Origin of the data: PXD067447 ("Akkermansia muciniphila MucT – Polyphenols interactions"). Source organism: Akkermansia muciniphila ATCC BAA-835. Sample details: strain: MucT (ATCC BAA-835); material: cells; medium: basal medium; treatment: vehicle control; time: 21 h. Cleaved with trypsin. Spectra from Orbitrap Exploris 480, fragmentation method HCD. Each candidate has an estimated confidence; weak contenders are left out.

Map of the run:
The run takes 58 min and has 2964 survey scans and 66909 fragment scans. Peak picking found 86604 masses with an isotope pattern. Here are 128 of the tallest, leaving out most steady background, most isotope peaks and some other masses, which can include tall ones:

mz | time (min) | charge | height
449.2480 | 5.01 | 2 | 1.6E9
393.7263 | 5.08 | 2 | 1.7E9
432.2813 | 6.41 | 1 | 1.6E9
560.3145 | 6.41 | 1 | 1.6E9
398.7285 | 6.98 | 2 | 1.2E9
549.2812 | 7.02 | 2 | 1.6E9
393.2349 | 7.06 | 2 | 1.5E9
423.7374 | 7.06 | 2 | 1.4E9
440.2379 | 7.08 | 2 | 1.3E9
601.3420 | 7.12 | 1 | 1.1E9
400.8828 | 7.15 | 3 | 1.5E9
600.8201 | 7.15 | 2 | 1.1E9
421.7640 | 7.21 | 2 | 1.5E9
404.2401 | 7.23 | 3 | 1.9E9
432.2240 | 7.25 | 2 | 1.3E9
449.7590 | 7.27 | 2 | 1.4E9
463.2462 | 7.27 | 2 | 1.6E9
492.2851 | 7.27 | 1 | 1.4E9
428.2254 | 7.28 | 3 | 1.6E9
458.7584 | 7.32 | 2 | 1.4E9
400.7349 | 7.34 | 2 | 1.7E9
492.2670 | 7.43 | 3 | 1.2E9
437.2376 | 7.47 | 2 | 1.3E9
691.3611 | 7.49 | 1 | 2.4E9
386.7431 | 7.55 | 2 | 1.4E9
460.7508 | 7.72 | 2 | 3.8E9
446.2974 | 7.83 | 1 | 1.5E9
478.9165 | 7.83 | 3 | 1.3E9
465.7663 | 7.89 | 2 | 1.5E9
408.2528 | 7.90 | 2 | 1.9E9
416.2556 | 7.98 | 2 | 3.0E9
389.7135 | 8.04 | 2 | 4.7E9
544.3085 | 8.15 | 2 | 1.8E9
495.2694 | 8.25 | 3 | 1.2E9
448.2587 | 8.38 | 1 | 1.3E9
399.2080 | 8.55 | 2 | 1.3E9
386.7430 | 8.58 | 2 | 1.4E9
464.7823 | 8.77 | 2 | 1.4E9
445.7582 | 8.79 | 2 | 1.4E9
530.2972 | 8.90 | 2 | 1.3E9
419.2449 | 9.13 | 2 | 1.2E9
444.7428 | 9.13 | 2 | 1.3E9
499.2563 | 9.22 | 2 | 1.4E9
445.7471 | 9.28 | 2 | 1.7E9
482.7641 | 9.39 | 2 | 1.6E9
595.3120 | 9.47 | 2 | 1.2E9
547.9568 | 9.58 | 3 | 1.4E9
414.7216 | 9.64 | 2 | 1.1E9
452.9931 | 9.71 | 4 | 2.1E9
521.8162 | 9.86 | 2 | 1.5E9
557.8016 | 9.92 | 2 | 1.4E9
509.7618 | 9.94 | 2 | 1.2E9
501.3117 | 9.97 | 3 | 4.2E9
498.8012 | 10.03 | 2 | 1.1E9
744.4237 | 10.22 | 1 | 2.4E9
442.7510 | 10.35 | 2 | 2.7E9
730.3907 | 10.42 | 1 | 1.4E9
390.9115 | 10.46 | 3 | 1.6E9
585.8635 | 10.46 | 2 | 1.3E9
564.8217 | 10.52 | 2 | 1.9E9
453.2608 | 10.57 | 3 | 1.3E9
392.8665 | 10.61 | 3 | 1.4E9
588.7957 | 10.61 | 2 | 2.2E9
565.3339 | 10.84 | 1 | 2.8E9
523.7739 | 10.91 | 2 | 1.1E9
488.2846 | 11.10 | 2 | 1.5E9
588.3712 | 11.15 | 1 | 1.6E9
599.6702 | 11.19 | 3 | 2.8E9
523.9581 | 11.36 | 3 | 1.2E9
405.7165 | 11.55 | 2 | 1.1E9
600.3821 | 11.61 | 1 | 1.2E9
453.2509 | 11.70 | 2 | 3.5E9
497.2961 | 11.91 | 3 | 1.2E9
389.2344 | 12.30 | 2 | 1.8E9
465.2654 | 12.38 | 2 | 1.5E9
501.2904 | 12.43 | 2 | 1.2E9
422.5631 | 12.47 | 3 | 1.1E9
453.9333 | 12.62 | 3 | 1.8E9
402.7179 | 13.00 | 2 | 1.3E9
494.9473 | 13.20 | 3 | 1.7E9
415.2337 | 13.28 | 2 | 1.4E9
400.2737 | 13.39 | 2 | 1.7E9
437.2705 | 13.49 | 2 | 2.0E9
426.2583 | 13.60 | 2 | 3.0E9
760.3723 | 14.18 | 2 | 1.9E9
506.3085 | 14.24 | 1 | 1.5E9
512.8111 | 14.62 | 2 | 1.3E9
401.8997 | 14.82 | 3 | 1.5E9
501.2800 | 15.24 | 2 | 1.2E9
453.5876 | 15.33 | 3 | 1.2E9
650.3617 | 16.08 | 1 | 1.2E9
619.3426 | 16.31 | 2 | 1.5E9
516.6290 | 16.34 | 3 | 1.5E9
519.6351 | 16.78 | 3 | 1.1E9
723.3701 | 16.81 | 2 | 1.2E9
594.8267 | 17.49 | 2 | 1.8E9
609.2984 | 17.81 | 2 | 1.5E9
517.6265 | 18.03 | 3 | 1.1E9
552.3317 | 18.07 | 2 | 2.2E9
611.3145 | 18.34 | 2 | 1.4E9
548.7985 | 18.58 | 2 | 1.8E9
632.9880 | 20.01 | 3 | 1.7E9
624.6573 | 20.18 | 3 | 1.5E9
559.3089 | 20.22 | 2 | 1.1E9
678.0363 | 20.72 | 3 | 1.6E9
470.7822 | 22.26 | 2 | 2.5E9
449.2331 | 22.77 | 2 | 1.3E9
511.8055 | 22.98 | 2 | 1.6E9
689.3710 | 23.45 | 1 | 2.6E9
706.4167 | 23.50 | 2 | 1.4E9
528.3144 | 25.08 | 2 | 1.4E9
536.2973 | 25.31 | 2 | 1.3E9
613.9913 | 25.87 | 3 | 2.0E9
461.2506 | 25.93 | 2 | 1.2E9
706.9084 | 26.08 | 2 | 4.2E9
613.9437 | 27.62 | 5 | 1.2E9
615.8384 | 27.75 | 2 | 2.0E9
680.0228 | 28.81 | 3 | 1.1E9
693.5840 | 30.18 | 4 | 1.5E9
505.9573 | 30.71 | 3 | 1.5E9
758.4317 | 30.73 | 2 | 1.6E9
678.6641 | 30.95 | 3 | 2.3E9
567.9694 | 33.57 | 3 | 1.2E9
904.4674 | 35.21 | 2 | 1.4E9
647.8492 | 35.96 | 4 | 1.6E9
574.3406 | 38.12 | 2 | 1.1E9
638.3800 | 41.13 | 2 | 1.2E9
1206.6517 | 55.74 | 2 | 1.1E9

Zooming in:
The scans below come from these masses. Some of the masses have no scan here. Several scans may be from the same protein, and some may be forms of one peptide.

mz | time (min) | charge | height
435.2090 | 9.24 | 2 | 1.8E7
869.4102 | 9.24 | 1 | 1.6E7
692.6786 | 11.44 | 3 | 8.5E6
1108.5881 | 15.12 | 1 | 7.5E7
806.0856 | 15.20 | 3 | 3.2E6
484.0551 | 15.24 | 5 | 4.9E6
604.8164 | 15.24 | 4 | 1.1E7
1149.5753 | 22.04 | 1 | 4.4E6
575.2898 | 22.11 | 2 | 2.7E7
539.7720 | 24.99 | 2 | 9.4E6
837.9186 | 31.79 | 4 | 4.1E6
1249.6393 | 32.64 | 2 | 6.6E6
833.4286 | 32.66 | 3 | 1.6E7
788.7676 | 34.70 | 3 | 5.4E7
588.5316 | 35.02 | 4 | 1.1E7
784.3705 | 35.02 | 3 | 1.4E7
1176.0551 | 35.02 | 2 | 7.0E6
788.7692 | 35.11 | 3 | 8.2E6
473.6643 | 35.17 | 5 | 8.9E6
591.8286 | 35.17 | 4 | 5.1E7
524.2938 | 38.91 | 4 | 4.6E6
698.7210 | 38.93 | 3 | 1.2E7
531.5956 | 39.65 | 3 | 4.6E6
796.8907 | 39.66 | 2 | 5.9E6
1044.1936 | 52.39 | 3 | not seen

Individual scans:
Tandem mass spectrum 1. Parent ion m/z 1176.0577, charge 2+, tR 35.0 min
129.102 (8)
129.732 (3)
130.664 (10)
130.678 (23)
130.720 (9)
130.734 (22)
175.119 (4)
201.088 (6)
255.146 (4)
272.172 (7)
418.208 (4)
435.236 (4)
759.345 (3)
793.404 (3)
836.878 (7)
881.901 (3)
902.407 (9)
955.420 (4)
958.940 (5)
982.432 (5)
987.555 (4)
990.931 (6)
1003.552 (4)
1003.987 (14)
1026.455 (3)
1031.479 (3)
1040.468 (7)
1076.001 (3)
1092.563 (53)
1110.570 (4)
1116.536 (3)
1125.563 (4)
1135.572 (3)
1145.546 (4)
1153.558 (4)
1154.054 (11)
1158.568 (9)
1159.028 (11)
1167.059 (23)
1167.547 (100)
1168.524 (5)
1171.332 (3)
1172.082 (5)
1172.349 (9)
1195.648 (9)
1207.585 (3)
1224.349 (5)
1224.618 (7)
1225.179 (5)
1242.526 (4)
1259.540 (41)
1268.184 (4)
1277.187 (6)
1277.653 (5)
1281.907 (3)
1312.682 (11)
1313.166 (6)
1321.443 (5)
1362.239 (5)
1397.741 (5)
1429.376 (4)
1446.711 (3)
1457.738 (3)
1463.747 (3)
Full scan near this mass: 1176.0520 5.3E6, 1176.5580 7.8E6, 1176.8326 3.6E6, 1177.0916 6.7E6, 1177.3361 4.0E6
Peak identities: 1167.547 [parent-NH3 2+] | 1092.563 [y8] | 1259.540 [b11] | 1167.059 [parent-H2O 2+] | 1003.987 [y16 2+] | 836.878 [b14 2+] | 272.172 [y2] | 1040.468 [b17 2+] | 958.940 [b16 2+] | 435.236 [y3] | 255.146 [y2-NH3] | 418.208 [y3-NH3] | 175.119 [y1] | 759.345 [b7] | 1207.585 [y9] | 793.404 [y6]
Peptide: NTESNGRFHTDWLNMIYPR, probability 0.99

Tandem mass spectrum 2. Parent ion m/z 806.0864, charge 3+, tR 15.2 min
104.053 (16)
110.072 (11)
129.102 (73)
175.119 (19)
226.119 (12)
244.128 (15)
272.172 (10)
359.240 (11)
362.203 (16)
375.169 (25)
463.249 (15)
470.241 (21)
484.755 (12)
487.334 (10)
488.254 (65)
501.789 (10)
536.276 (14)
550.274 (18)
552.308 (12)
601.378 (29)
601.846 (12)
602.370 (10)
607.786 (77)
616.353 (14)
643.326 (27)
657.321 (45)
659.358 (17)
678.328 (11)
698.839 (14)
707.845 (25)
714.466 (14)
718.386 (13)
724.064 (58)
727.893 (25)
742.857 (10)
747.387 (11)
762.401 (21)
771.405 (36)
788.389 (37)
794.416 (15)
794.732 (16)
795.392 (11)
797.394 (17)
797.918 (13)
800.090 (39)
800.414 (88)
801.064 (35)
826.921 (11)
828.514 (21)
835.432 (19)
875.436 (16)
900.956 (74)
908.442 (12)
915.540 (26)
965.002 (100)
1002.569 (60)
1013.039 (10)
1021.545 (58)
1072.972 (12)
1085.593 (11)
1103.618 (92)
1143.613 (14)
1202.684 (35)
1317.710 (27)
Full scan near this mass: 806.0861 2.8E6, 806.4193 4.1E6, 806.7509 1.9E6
Peak identities: 965.002 [y17 2+] | 1103.618 [y10] | 800.414 [parent-NH3 3+] | 607.786 [b10 2+] | 900.956 [y16 2+] | 488.254 [b4] | 1002.569 [y9] | 1021.545 [y18 2+] | 724.064 [y19 3+] | 657.321 [b11 2+] | 800.090 [parent-H2O 3+] | 771.405 [y14 2+] | 1202.684 [y11] | 601.378 [y5] | 1317.710 [y12] | 915.540 [y8] | 727.893 [y13 2+] | 707.845 [b12 2+] | 375.169 [b3] | 828.514 [y7] | 762.401 [y14-H2O 2+] | 470.241 [b4-H2O] | 835.432 [y15 2+] | 175.119 [y1] | 550.274 [b9 2+] | 659.358 [y12 2+] | 104.053 [immonium M] | 244.128 [internal DK] | 698.839 [b12-H2O 2+] | 714.466 [y6] | 616.353 [b5] | 908.442 [b16 2+] | 601.846 [y11 2+] | 552.308 [y10 2+] | 1085.593 [y19 2+] | 826.921 [y15-NH3 2+] | 359.240 [y3] | 747.387 [b6] | 110.072 [immonium H] | 501.789 [y9 2+] | 1013.039 [y18-NH3 2+] | 487.334 [y4]
Peptide: MDKLKMQSHDVTSSNINKIAR, probability 0.99

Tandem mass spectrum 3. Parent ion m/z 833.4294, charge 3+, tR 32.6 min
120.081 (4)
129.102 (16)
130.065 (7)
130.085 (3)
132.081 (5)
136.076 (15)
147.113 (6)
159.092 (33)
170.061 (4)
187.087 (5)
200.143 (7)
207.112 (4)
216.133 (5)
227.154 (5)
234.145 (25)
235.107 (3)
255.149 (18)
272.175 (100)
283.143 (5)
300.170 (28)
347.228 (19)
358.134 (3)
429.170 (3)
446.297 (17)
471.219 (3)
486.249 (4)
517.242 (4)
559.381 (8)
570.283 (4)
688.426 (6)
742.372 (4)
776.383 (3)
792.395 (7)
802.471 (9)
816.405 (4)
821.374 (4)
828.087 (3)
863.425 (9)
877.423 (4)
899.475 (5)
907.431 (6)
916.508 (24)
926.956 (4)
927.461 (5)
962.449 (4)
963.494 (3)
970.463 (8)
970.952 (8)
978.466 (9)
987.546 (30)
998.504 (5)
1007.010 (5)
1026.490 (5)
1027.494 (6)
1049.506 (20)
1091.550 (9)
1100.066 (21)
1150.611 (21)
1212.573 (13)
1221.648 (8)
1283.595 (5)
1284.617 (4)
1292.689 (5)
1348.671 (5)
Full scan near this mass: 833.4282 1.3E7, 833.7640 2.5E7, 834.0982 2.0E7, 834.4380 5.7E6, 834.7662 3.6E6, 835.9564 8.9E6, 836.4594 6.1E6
Peak identities: 272.175 [a2] | 159.092 [immonium W] | 987.546 [y9] | 300.170 [b2] | 234.145 [y2] | 916.508 [y8] | 1150.611 [y10] | 1100.066 [y19 2+] | 347.228 [y3] | 446.297 [y4] | 129.102 [y1-H2O] | 136.076 [immonium Y] | 802.471 [y7] | 1221.648 [y11] | 559.381 [y5] | 147.113 [y1] | 688.426 [y6] | 1007.010 [y18 2+] | 1348.671 [b11] | 899.475 [y8-NH3] | 998.504 [y18-NH3 2+] | 1292.689 [y12] | 216.133 [y2-H2O] | 517.242 [internal WSKD] | 120.081 [immonium F] | 486.249 [b3] | 207.112 [internal AY-CO] | 816.405 [b6] | 358.134 [internal NNE] | 471.219 [internal NNEI] | 235.107 [internal AY] | 130.085 [y1-NH3] | 963.494 [y17 2+] | 429.170 [internal ANNE]
Peptide: WIWSKDKFDAAYANNEIVISK, probability 0.99

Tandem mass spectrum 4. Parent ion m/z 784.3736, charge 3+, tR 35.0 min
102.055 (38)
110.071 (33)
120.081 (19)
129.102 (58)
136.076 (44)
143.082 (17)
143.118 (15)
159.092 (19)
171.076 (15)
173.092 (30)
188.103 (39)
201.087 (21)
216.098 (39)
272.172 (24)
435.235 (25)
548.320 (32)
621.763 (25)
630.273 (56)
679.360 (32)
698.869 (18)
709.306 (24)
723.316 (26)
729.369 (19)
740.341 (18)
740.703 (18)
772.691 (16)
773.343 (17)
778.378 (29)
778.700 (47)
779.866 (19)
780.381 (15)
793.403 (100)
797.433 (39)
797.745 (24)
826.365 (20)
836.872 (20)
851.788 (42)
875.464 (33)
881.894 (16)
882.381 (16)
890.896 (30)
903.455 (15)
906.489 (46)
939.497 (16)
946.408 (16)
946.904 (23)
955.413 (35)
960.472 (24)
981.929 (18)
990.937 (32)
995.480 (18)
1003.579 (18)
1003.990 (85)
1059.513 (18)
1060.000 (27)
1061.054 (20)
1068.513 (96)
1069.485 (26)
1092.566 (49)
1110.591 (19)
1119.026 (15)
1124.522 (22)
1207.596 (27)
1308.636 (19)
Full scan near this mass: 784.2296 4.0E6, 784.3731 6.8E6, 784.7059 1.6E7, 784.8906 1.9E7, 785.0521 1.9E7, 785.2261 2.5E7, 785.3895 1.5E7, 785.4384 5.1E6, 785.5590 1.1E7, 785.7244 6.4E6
Same neutral mass as scan 1, at another charge and at about the same time. Recurring here: that scan's b14 2+, y2, y3, y6, y8, y9 and y16 2+.
Peak identities: 793.403 [y6] | 1068.513 [y17 2+] | 1003.990 [y16 2+] | 630.273 [b11 2+] | 1092.566 [y8] | 778.700 [parent-NH3 3+] | 906.489 [y7] | 136.076 [immonium Y] | 188.103 [a2] | 216.098 [b2] | 102.055 [immonium E] | 110.071 [immonium H] | 679.360 [y5] | 548.320 [y4] | 778.378 [parent-H2O 3+] | 1207.596 [y9] | 1060.000 [y17-NH3 2+] | 723.316 [b12 2+] | 435.235 [y3] | 621.763 [b11-NH3 2+] | 272.172 [y2] | 960.472 [y15 2+] | 836.872 [b14 2+] | 120.081 [immonium F] | 779.866 [b13 2+] | 159.092 [immonium W] | 1308.636 [y10] | 1059.513 [y17-H2O 2+] | 995.480 [y16-NH3 2+] | 1119.026 [y18 2+] | 903.455 [y14 2+]
Peptide: NTESNGRFHTDWLNMIYPR, probability 0.99

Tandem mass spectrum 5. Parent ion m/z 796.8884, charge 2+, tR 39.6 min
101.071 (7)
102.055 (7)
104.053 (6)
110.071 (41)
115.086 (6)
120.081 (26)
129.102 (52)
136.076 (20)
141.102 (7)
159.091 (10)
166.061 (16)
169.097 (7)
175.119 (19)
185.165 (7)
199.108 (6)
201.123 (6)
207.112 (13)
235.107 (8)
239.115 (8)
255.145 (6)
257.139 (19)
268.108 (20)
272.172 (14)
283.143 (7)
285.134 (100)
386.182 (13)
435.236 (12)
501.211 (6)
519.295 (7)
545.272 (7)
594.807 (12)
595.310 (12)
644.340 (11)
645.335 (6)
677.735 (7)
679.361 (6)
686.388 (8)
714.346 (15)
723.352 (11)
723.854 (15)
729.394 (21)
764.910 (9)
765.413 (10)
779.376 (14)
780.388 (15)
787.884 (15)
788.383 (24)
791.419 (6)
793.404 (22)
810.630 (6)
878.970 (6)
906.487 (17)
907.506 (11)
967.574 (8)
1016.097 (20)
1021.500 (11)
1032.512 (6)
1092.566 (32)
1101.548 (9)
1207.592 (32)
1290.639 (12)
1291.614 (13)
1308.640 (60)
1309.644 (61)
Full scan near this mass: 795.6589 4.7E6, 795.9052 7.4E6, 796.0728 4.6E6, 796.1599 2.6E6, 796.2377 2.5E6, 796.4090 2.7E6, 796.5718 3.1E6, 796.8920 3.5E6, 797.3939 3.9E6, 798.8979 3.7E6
Relative to scan 4, this peptide measures about 758.34 Da lighter. Recurring here: that scan's y2, y3, y5, y6, y7, y8, y9 and y10.
Peak identities: 285.134 [b2] | 1309.644 [y10 isotope] | 1308.640 [y10] | 110.071 [immonium H] | 1092.566 [y8] | 1207.592 [y9] | 120.081 [immonium F] | 788.383 [parent-H2O 2+ isotope] | 793.404 [y6] | 136.076 [immonium Y] | 257.139 [a2] | 175.119 [y1] | 906.487 [y7] | 714.346 [y11-H2O 2+] | 787.884 [parent-H2O 2+] | 723.854 [y11 2+ isotope] | 272.172 [y2] | 386.182 [b3] | 1291.614 [y10-NH3] | 435.236 [y3] | 1290.639 [y10-H2O] | 723.352 [y11 2+] | 159.091 [immonium W] | 239.115 [internal HT] | 104.053 [immonium M] | 501.211 [b4] | 255.145 [y2-NH3] | 679.361 [y5]
Peptide: FHTDWLNMIYPR, probability 0.99

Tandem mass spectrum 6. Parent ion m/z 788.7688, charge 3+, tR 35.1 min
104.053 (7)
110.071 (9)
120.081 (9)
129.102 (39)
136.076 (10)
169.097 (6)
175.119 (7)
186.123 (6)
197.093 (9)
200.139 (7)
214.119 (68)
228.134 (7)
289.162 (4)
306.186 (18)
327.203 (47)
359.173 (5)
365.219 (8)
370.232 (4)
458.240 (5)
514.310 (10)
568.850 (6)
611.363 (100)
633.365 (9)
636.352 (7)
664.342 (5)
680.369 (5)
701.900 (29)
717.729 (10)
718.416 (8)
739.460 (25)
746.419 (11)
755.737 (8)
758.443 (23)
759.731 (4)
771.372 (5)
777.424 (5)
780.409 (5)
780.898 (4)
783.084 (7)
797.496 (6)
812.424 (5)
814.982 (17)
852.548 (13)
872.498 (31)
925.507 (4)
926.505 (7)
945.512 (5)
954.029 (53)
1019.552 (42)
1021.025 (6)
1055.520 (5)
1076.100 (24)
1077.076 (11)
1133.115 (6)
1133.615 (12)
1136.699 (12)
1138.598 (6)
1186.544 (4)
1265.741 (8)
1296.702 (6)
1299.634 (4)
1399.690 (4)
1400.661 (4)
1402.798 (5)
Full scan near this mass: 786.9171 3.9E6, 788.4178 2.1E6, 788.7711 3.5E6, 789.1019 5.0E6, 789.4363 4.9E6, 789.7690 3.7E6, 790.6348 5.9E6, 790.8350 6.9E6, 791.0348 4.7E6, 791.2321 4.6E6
Peak identities: 611.363 [y6] | 214.119 [b2] | 954.029 [y17 2+] | 327.203 [b3] | 1019.552 [y18 2+] | 872.498 [y16 2+] | 701.900 [y13 2+] | 739.460 [y7] | 1076.100 [y19 2+] | 758.443 [y14 2+] | 306.186 [y6 2+] | 814.982 [y15 2+] | 852.548 [y8] | 1133.615 [y20 2+ isotope] | 1136.699 [y11] | 136.076 [immonium Y] | 514.310 [y5] | 717.729 [y19 3+] | 633.365 [y12 2+] | 110.071 [immonium H] | 197.093 [b2-NH3] | 1265.741 [y12] | 200.139 [internal NL-CO] | 228.134 [internal NL] | 104.053 [immonium M] | 175.119 [y1] | 1133.115 [y20 2+] | 568.850 [y11 2+] | 186.123 [a2] | 458.240 [b4] | 1402.798 [y13] | 945.512 [y17-NH3 2+] | 359.173 [internal NLM] | 289.162 [y3] | 370.232 [y7 2+]
Peptide: VNLMYDILHEGNIIKPPKGGR, probability 0.99

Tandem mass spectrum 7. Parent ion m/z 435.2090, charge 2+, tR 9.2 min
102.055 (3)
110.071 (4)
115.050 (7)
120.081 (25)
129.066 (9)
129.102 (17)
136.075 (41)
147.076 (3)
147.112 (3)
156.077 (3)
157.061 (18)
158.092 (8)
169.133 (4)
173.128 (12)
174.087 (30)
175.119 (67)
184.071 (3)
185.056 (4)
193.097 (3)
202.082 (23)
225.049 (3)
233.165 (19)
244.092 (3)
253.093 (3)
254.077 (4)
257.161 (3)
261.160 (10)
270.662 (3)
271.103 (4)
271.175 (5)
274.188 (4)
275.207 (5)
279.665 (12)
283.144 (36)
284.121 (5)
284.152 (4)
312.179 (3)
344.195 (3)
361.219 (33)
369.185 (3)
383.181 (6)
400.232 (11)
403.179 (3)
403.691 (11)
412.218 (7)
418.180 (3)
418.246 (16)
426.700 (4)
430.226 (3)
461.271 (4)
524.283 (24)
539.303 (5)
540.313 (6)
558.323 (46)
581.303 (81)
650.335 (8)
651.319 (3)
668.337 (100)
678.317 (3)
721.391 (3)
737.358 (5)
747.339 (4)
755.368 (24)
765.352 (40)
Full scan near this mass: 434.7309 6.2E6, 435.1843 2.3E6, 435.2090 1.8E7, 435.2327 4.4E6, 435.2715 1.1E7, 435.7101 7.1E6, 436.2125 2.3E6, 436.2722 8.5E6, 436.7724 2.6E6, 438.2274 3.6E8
Peak identities: 668.337 [y6] | 581.303 [y5] | 175.119 [y1] | 136.075 [immonium Y] | 361.219 [y3] | 174.087 [a2] | 755.368 [y7] | 524.283 [y4] | 202.082 [b2] | 158.092 [y1-NH3] | 737.358 [y7-H2O] | 185.056 [b2-NH3] | 274.188 [y2] | 426.700 [parent-NH3 2+] | 271.103 [b3-H2O] | 257.161 [y2-NH3] | 184.071 [b2-H2O] | 369.185 [y7-H2O 2+] | 344.195 [y3-NH3]
Peptide: NSSGYSVR, probability 0.99

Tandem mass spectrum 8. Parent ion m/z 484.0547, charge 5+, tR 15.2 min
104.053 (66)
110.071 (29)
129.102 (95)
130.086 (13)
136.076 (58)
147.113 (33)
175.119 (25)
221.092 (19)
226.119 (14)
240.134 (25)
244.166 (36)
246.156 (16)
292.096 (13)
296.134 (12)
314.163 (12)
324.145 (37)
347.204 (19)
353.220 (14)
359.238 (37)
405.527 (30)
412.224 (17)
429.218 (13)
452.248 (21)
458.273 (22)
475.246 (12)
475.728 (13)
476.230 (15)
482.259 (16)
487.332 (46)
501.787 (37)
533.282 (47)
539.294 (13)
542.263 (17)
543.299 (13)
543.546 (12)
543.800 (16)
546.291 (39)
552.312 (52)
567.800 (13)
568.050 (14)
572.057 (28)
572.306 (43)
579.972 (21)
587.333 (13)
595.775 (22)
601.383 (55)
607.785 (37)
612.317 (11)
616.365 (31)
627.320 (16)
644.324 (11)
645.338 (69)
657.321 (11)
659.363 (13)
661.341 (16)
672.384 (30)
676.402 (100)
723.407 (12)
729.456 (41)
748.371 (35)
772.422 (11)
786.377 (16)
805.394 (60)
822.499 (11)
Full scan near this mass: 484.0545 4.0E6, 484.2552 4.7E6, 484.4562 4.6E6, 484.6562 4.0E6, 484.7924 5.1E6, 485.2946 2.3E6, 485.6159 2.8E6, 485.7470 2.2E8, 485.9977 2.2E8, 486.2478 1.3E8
Same neutral mass as scan 2, in a different charge state and at about the same time. The peaks in common include scan 2's b11 2+, y1, y3, y4, y5, y9 2+, y10 2+ and y12 2+.
Peak identities: 104.053 [immonium M] | 601.383 [y5] | 552.312 [y10 2+] | 487.332 [y4] | 359.238 [y3] | 607.785 [b10 2+] | 501.787 [y9 2+] | 244.166 [y4 2+] | 405.527 [b10 3+] | 110.071 [immonium H] | 175.119 [y1] | 458.273 [y8 2+] | 246.156 [y2] | 543.800 [y10-NH3 2+] | 543.299 [y10-H2O 2+] | 659.363 [y12 2+] | 429.218 [b7-H2O 2+] | 657.321 [b11 2+]
Peptide: MDKLKMQSHDVTSSNINKIAR, probability 0.99
Another precursor seems to contribute: YGSQWATR (2+, m/z 484.73): 221.092 [b2] | 347.204 [y3] | 533.282 [y4] | 661.341 [y5] | 748.371 [y6] | 805.394 [y7]

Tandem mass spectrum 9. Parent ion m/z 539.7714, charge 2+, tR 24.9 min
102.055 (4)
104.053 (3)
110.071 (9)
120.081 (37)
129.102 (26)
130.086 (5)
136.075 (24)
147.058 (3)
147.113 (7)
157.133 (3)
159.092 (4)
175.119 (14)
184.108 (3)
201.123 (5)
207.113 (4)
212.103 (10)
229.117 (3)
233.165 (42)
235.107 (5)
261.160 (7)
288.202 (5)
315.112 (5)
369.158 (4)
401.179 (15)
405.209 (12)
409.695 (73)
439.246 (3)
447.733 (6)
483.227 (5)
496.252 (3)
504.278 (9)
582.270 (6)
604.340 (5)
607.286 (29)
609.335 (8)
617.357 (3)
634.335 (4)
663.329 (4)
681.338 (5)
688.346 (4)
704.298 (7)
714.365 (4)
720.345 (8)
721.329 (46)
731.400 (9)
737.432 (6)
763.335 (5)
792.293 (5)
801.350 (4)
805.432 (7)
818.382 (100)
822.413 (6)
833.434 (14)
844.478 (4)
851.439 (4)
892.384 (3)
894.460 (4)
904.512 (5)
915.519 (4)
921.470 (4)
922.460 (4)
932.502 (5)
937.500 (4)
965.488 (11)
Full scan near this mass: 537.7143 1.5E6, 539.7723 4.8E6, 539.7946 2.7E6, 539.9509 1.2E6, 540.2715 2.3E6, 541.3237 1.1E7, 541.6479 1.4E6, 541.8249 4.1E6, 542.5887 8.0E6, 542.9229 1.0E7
Peak identities: 818.382 [y7] | 409.695 [y7 2+] | 721.329 [y6] | 233.165 [a2] | 120.081 [immonium F] | 607.286 [y5] | 401.179 [y7-NH3 2+] | 175.119 [y1] | 405.209 [y3] | 212.103 [internal PN] | 504.278 [y4] | 261.160 [b2] | 704.298 [y6-NH3] | 483.227 [y8 2+] | 315.112 [internal PNC] | 201.123 [internal VT] | 801.350 [y7-NH3] | 102.055 [immonium E] | 184.108 [internal PN-CO]
Peptide: LFPNCVTER, probability 0.99
Another precursor seems to contribute: HMEAIVLSMTAKER (3+, m/z 539.28): 582.270 [b5] | 604.340 [y5] | 681.338 [b6] | 822.413 [y7]

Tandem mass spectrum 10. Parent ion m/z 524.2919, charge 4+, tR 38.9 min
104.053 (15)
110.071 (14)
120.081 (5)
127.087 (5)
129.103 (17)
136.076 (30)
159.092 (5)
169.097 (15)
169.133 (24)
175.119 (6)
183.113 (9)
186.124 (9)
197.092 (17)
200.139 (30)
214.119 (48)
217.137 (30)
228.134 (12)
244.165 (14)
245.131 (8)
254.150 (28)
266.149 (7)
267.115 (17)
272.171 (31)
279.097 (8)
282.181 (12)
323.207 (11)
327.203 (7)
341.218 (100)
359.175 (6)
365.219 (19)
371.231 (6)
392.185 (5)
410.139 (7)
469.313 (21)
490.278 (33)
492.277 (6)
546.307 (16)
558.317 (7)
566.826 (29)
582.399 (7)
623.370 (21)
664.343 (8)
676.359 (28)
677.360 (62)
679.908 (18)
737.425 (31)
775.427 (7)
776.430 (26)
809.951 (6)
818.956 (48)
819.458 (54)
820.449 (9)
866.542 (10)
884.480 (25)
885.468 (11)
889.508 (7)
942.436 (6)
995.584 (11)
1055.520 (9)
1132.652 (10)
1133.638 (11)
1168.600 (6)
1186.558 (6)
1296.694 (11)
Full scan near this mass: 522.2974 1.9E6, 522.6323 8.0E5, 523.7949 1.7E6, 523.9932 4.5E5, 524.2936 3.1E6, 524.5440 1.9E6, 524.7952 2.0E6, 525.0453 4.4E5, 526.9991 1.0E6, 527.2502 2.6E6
Relative to scan 6, this peptide measures about 270.15 Da lighter. Recurring here: that scan's b2 and b3. Moved by the same mass: scan 6's y5 to 244.165 (y2 here), y6 to 341.218 (y3 here), y7 to 469.313 (y4 here), y8 to 582.399 (y5 here), y11 to 866.542 (y8 here).
Peak identities: 341.218 [y3] | 819.458 [y14 2+ isotope] | 214.119 [b2] | 818.956 [y14 2+] | 737.425 [y13 2+] | 136.076 [immonium Y] | 217.137 [internal LM-CO] | 200.139 [internal NL-CO] | 566.826 [y10 2+] | 884.480 [y15 2+] | 623.370 [y11 2+] | 469.313 [y4] | 679.908 [y12 2+] | 197.092 [b2-NH3] | 129.103 [y1-H2O] | 546.307 [y14 3+] | 104.053 [immonium M] | 110.071 [immonium H] | 244.165 [y2] | 228.134 [internal NL] | 323.207 [y3-H2O] | 995.584 [y9] | 866.542 [y8] | 1132.652 [y10] | 186.124 [a2] | 279.097 [internal YD] | 245.131 [internal LM] | 327.203 [b3] | 582.399 [y5] | 558.317 [y10-NH3 2+] | 410.139 [internal MYD] | 359.175 [internal NLM] | 809.951 [y14-H2O 2+] | 392.185 [internal YDI]
Peptide: VNLMYDILHEGNIIKPPK, probability 0.99

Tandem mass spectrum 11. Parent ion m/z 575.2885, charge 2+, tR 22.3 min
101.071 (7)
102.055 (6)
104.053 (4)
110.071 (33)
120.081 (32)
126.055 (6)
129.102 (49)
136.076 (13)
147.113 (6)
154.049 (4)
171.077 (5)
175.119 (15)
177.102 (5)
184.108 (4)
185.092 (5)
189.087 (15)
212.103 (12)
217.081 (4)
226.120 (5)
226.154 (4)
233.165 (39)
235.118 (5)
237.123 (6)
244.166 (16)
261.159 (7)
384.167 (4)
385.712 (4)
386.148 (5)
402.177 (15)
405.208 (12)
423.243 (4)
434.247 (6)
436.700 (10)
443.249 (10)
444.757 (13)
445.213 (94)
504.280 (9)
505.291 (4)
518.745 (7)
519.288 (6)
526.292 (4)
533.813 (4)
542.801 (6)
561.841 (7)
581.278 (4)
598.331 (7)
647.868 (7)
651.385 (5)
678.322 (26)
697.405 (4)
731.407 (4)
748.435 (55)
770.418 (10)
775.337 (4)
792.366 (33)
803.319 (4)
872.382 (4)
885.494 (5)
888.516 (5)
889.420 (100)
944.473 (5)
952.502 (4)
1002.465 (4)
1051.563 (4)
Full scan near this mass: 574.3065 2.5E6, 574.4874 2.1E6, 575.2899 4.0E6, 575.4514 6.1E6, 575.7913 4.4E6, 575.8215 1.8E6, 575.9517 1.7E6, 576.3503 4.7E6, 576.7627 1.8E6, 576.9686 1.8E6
Relative to scan 9, this peptide measures about 71.03 Da heavier. Shared peaks include scan 9's b2, y1, y3 and y4. Moved by the same mass, divided by the ion's charge: that scan's y5 to 678.322, y6 to 792.366, y7 to 889.420, y7 2+ to 445.213, y8 2+ to 518.745.
Peak identities: 889.420 [y7] | 445.213 [y7 2+] | 233.165 [a2] | 792.366 [y6] | 120.081 [immonium F] | 678.322 [y5] | 175.119 [y1] | 212.103 [internal PN] | 405.208 [y3] | 436.700 [y7-NH3 2+] | 504.280 [y4] | 518.745 [y8 2+] | 261.159 [b2] | 102.055 [immonium E] | 386.148 [internal PNC[Propionamide]] | 775.337 [y6-NH3] | 184.108 [internal PN-CO] | 872.382 [y7-NH3]
Peptide: LFPNC[Propionamide]VTER, probability 0.90

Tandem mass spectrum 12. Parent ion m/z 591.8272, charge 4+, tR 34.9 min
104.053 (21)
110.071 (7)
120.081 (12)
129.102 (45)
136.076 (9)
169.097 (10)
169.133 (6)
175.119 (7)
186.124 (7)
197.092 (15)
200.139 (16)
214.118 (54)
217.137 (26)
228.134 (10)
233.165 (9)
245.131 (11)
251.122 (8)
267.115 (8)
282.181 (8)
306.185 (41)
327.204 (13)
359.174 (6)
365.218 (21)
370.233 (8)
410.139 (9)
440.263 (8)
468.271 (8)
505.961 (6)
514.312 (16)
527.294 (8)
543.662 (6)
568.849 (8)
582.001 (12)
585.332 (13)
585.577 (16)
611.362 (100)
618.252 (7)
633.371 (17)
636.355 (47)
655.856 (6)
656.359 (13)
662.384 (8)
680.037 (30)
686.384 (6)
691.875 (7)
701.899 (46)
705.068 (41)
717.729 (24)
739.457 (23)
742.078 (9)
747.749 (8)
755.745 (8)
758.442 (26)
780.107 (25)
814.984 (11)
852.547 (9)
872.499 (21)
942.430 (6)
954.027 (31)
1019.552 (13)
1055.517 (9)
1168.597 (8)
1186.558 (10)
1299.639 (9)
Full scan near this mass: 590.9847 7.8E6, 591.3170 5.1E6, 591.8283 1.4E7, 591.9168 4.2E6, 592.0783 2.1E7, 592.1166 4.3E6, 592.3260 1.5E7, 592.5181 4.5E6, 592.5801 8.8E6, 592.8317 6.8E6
Same neutral mass as scan 6, at another charge and at about the same time. Shared peaks include scan 6's y12 2+, y13 2+, y14 2+, y15 2+, y16 2+, y17 2+, y18 2+ and y19 3+.
Peak identities: 611.362 [y6] | 214.118 [b2] | 636.355 [y17 3+] | 701.899 [y13 2+] | 306.185 [y6 2+] | 954.027 [y17 2+] | 680.037 [y18 3+] | 217.137 [internal LM-CO] | 758.442 [y14 2+] | 717.729 [y19 3+] | 739.457 [y7] | 872.499 [y16 2+] | 104.053 [immonium M] | 633.371 [y12 2+] | 200.139 [internal NL-CO] | 514.312 [y5] | 197.092 [b2-NH3] | 1019.552 [y18 2+] | 327.204 [b3] | 582.001 [y16 3+] | 814.984 [y15 2+] | 245.131 [internal LM] | 228.134 [internal NL] | 410.139 [internal MYD] | 136.076 [immonium Y] | 852.547 [y8] | 468.271 [y13 3+] | 755.745 [y20 3+] | 568.849 [y11 2+] | 370.233 [y7 2+] | 186.124 [a2] | 175.119 [y1] | 110.071 [immonium H] | 359.174 [internal NLM] | 505.961 [y14 3+] | 543.662 [y15 3+]
Peptide: VNLMYDILHEGNIIKPPKGGR, probability 0.99

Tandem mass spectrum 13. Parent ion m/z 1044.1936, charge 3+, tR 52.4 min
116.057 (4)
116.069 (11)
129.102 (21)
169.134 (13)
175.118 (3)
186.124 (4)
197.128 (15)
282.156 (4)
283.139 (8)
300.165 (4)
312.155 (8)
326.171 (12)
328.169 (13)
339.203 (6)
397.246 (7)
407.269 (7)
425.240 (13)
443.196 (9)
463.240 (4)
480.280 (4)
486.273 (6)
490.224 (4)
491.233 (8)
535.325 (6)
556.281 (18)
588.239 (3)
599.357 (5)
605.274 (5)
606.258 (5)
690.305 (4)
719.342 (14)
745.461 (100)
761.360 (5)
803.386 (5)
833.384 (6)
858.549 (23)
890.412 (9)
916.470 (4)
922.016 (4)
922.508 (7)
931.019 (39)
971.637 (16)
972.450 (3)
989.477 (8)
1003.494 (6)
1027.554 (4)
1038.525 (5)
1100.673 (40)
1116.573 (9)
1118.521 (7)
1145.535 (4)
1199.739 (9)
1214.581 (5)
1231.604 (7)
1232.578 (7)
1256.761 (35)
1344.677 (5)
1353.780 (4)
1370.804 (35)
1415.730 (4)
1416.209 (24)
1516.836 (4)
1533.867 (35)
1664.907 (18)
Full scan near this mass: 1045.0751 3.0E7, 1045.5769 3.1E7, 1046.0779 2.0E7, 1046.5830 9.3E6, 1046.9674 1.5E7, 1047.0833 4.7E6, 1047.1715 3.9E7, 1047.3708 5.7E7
Peak identities: 283.139 [b3-NH3] | 1232.578 [y11] | 803.386 [y7] | 690.305 [y6] | 282.156 [b3-H2O] | 916.470 [y8] | 490.224 [y4] | 1145.535 [y10] | 300.165 [b3] | 175.118 [y1]
Peptide: NGKPELAIDFEKLEAELSNDILAEGEER selected as M+1, probability 0.90

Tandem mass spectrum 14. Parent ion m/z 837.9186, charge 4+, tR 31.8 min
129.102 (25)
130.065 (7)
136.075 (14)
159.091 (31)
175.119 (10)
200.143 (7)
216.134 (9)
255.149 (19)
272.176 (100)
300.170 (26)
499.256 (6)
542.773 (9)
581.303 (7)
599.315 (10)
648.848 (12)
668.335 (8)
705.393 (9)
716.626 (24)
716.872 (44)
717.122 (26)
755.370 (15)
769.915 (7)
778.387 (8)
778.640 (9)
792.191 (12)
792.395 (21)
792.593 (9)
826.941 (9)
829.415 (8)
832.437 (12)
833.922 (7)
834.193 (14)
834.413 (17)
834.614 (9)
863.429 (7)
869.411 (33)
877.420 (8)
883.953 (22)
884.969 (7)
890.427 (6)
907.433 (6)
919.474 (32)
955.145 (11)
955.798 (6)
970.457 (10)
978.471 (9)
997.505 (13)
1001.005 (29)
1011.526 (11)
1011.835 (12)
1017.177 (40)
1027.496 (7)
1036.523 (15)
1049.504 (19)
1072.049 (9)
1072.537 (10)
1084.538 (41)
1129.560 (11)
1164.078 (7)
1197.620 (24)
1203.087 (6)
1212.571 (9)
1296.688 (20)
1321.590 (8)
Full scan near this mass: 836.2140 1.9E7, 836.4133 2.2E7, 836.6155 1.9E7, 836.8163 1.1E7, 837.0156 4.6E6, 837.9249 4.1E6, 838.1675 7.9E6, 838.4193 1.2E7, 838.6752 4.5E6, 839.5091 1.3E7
Compared with scan 3, this peptide measures about 850.38 Da heavier. Recurring here: that scan's b2. Moved by the same mass: that scan's y1 to 997.505 (y9 here), y2 to 1084.538 (y10 here), y3 to 1197.620 (y11 here), y4 to 1296.688 (y12 here).
Peak identities: 272.176 [a2] | 1084.538 [y10] | 1017.177 [y27 3+] | 869.411 [y8] | 919.474 [y17 2+] | 159.091 [immonium W] | 1001.005 [y18 2+] | 300.170 [b2] | 1197.620 [y11] | 883.953 [y16 2+] | 1296.688 [y12] | 755.370 [y7] | 1036.523 [y19 2+] | 136.075 [immonium Y] | 997.505 [y9] | 648.848 [y12 2+] | 955.145 [y26 3+] | 1129.560 [y21 2+] | 970.457 [b16 2+] | 599.315 [y11 2+] | 175.119 [y1] | 705.393 [y13 2+] | 1072.049 [y20 2+] | 826.941 [y15 2+] | 542.773 [y10 2+] | 216.134 [internal SK] | 668.335 [y6] | 769.915 [y14 2+] | 581.303 [y5] | 499.256 [y9 2+] | 1203.087 [y22 2+]
Peptide: WIWSKDKFDAAYANNEIVISKNSSGYSVR, probability 0.99

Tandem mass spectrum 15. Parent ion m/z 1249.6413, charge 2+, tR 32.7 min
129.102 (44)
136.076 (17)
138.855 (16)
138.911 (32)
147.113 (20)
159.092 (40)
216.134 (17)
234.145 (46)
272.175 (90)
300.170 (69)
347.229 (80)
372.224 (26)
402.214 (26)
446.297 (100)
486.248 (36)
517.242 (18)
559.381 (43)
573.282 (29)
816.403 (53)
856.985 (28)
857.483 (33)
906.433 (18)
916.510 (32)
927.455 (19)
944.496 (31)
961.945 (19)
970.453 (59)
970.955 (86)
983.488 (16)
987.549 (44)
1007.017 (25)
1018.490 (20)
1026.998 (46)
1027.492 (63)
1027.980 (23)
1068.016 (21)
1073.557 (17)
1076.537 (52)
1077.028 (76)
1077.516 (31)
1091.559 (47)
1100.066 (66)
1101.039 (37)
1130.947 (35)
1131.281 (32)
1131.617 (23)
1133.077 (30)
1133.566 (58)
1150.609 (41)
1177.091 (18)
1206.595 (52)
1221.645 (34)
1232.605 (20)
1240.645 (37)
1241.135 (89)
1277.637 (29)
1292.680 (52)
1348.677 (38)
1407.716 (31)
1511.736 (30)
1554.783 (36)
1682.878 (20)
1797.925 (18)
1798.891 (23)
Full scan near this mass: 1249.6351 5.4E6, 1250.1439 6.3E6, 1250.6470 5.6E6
The same neutral mass as scan 3, at another charge and at about the same time. The peaks in common include that scan's y5, y8, y9, y10, y11, y12, y18 2+ and y19 2+.
Peak identities: 446.297 [y4] | 272.175 [a2] | 1241.135 [parent-NH3 2+] | 970.955 [b16 2+ isotope] | 347.229 [y3] | 300.170 [b2] | 1100.066 [y19 2+] | 1027.492 [b17 2+ isotope] | 970.453 [b16 2+] | 816.403 [b6] | 1076.537 [b18 2+] | 1292.680 [y12] | 1206.595 [b9] | 1091.559 [b8] | 1026.998 [b17 2+] | 234.145 [y2] | 987.549 [y9] | 129.102 [y1-H2O] | 559.381 [y5] | 1150.609 [y10] | 159.092 [immonium W] | 1348.677 [b11] | 1240.645 [parent-H2O 2+] | 486.248 [b3] | 1554.783 [y14] | 1221.645 [y11] | 916.510 [y8] | 1407.716 [y13] | 944.496 [b7] | 1133.077 [b19 2+] | 1511.736 [b12] | 1277.637 [b10] | 573.282 [b4] | 402.214 [internal WSK] | 372.224 [internal KDK] | 1007.017 [y18 2+] | 1068.016 [b18-NH3 2+] | 1018.490 [b17-NH3 2+] | 147.113 [y1] | 1682.878 [y15] | 961.945 [b16-NH3 2+] | 1797.925 [y16] | 517.242 [internal WSKD] | 1073.557 [b8-H2O] | 216.134 [y2-H2O] | 136.076 [immonium Y]
Peptide: WIWSKDKFDAAYANNEIVISK, probability 0.98

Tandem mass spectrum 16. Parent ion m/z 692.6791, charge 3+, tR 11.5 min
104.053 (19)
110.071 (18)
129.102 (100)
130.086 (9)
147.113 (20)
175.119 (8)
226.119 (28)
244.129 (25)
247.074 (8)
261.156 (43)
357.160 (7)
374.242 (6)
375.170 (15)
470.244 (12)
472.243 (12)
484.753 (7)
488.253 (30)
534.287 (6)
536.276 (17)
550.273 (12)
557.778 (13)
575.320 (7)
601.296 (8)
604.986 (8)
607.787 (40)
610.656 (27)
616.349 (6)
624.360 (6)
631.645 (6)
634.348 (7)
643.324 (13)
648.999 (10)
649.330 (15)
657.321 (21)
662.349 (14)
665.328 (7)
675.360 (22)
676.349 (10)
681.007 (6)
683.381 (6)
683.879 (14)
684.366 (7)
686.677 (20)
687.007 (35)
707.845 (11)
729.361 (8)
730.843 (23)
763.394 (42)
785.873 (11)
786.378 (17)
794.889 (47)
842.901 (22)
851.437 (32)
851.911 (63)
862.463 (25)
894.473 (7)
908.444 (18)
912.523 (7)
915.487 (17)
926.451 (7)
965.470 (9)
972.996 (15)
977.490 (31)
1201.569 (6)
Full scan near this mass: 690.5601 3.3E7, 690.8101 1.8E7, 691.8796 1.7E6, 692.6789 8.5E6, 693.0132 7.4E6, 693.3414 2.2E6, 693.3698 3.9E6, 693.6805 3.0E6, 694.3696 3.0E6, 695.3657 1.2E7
Relative to scan 8, this peptide measures about 340.22 Da lighter. Recurring here: scan 8's b10 2+ and b11 2+. Shifted by that mass: that scan's y4 to 147.113 (y1 here), y5 to 261.156 (y2 here).
Peak identities: 129.102 [y1-H2O] | 261.156 [y2] | 763.394 [y7] | 607.787 [b10 2+] | 687.007 [parent-NH3 3+] | 851.437 [y15 2+] | 977.490 [y9] | 488.253 [b4] | 610.656 [y16 3+] | 244.129 [y2-NH3] | 862.463 [y8] | 730.843 [y13 2+] | 842.901 [b15-H2O 2+] | 657.321 [b11 2+] | 686.677 [parent-H2O 3+] | 147.113 [y1] | 104.053 [immonium M] | 908.444 [b16 2+] | 110.071 [immonium H] | 786.378 [b14-H2O 2+ isotope] | 915.487 [y16 2+] | 649.330 [y17 3+ isotope] | 375.170 [b3] | 972.996 [y17 2+] | 662.349 [y6] | 557.778 [y10 2+] | 550.273 [b9 2+] | 470.244 [b4-H2O] | 707.845 [b12 2+] | 785.873 [b14-H2O 2+] | 648.999 [y17 3+] | 965.470 [b17 2+] | 130.086 [y1-NH3] | 601.296 [y11 2+] | 247.074 [b2] | 665.328 [y12 2+] | 357.160 [b3-H2O] | 575.320 [y5] | 616.349 [b5] | 374.242 [y3] | 1201.569 [y11]
Peptide: MDKLKMQSHDVTSSNINK, probability 0.99

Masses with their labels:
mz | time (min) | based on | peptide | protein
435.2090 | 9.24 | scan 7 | NSSGYSVR | site-specific DNA-methyltransferase (adenine-specific) (B2ULF5)
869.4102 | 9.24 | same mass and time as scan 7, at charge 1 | NSSGYSVR | site-specific DNA-methyltransferase (adenine-specific) (B2ULF5)
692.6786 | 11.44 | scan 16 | MDKLKMQSHDVTSSNINK | site-specific DNA-methyltransferase (adenine-specific) (B2ULF5)
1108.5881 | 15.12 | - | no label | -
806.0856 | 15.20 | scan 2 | MDKLKMQSHDVTSSNINKIAR | site-specific DNA-methyltransferase (adenine-specific) (B2ULF5)
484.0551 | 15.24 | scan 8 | MDKLKMQSHDVTSSNINKIAR | site-specific DNA-methyltransferase (adenine-specific) (B2ULF5)
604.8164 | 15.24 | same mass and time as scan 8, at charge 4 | MDKLKMQSHDVTSSNINKIAR | site-specific DNA-methyltransferase (adenine-specific) (B2ULF5)
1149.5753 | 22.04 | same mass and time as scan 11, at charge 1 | LFPNC[Propionamide]VTER | site-specific DNA-methyltransferase (adenine-specific) (B2ULF5)
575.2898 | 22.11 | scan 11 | LFPNC[Propionamide]VTER | site-specific DNA-methyltransferase (adenine-specific) (B2ULF5)
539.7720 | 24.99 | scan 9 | LFPNCVTER | site-specific DNA-methyltransferase (adenine-specific) (B2ULF5)
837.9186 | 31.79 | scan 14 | WIWSKDKFDAAYANNEIVISKNSSGYSVR | site-specific DNA-methyltransferase (adenine-specific) (B2ULF5)
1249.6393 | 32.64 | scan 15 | WIWSKDKFDAAYANNEIVISK | site-specific DNA-methyltransferase (adenine-specific) (B2ULF5)
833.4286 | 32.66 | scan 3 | WIWSKDKFDAAYANNEIVISK | site-specific DNA-methyltransferase (adenine-specific) (B2ULF5)
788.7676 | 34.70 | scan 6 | VNLMYDILHEGNIIKPPKGGR | site-specific DNA-methyltransferase (adenine-specific) (B2ULF5)
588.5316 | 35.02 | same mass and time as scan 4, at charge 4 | NTESNGRFHTDWLNMIYPR | site-specific DNA-methyltransferase (adenine-specific) (B2ULF5)
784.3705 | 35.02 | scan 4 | NTESNGRFHTDWLNMIYPR | site-specific DNA-methyltransferase (adenine-specific) (B2ULF5)
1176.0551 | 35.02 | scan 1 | NTESNGRFHTDWLNMIYPR | site-specific DNA-methyltransferase (adenine-specific) (B2ULF5)
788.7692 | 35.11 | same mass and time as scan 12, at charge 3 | VNLMYDILHEGNIIKPPKGGR | site-specific DNA-methyltransferase (adenine-specific) (B2ULF5)
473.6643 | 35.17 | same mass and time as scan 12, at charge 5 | VNLMYDILHEGNIIKPPKGGR | site-specific DNA-methyltransferase (adenine-specific) (B2ULF5)
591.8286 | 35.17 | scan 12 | VNLMYDILHEGNIIKPPKGGR | site-specific DNA-methyltransferase (adenine-specific) (B2ULF5)
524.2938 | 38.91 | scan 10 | VNLMYDILHEGNIIKPPK | site-specific DNA-methyltransferase (adenine-specific) (B2ULF5)
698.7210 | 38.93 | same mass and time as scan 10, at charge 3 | VNLMYDILHEGNIIKPPK | site-specific DNA-methyltransferase (adenine-specific) (B2ULF5)
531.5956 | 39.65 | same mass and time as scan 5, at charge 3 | FHTDWLNMIYPR | site-specific DNA-methyltransferase (adenine-specific) (B2ULF5)
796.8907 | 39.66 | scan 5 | FHTDWLNMIYPR | site-specific DNA-methyltransferase (adenine-specific) (B2ULF5)
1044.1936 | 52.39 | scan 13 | NGKPELAIDFEKLEAELSNDILAEGEER selected as M+1 | site-specific DNA-methyltransferase (adenine-specific) (B2ULF5)

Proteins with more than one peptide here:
- Scans 1, 2, 3, 4, 5, 6, 7, 8, 9, 10, 11, 12, 13, 14, 15 and 16: 11 peptides of site-specific DNA-methyltransferase (adenine-specific) (Amuc_1521, B2ULF5). These scans cover residues 1-30, 34-61, 170-188 and 303-352 of its 632 residues.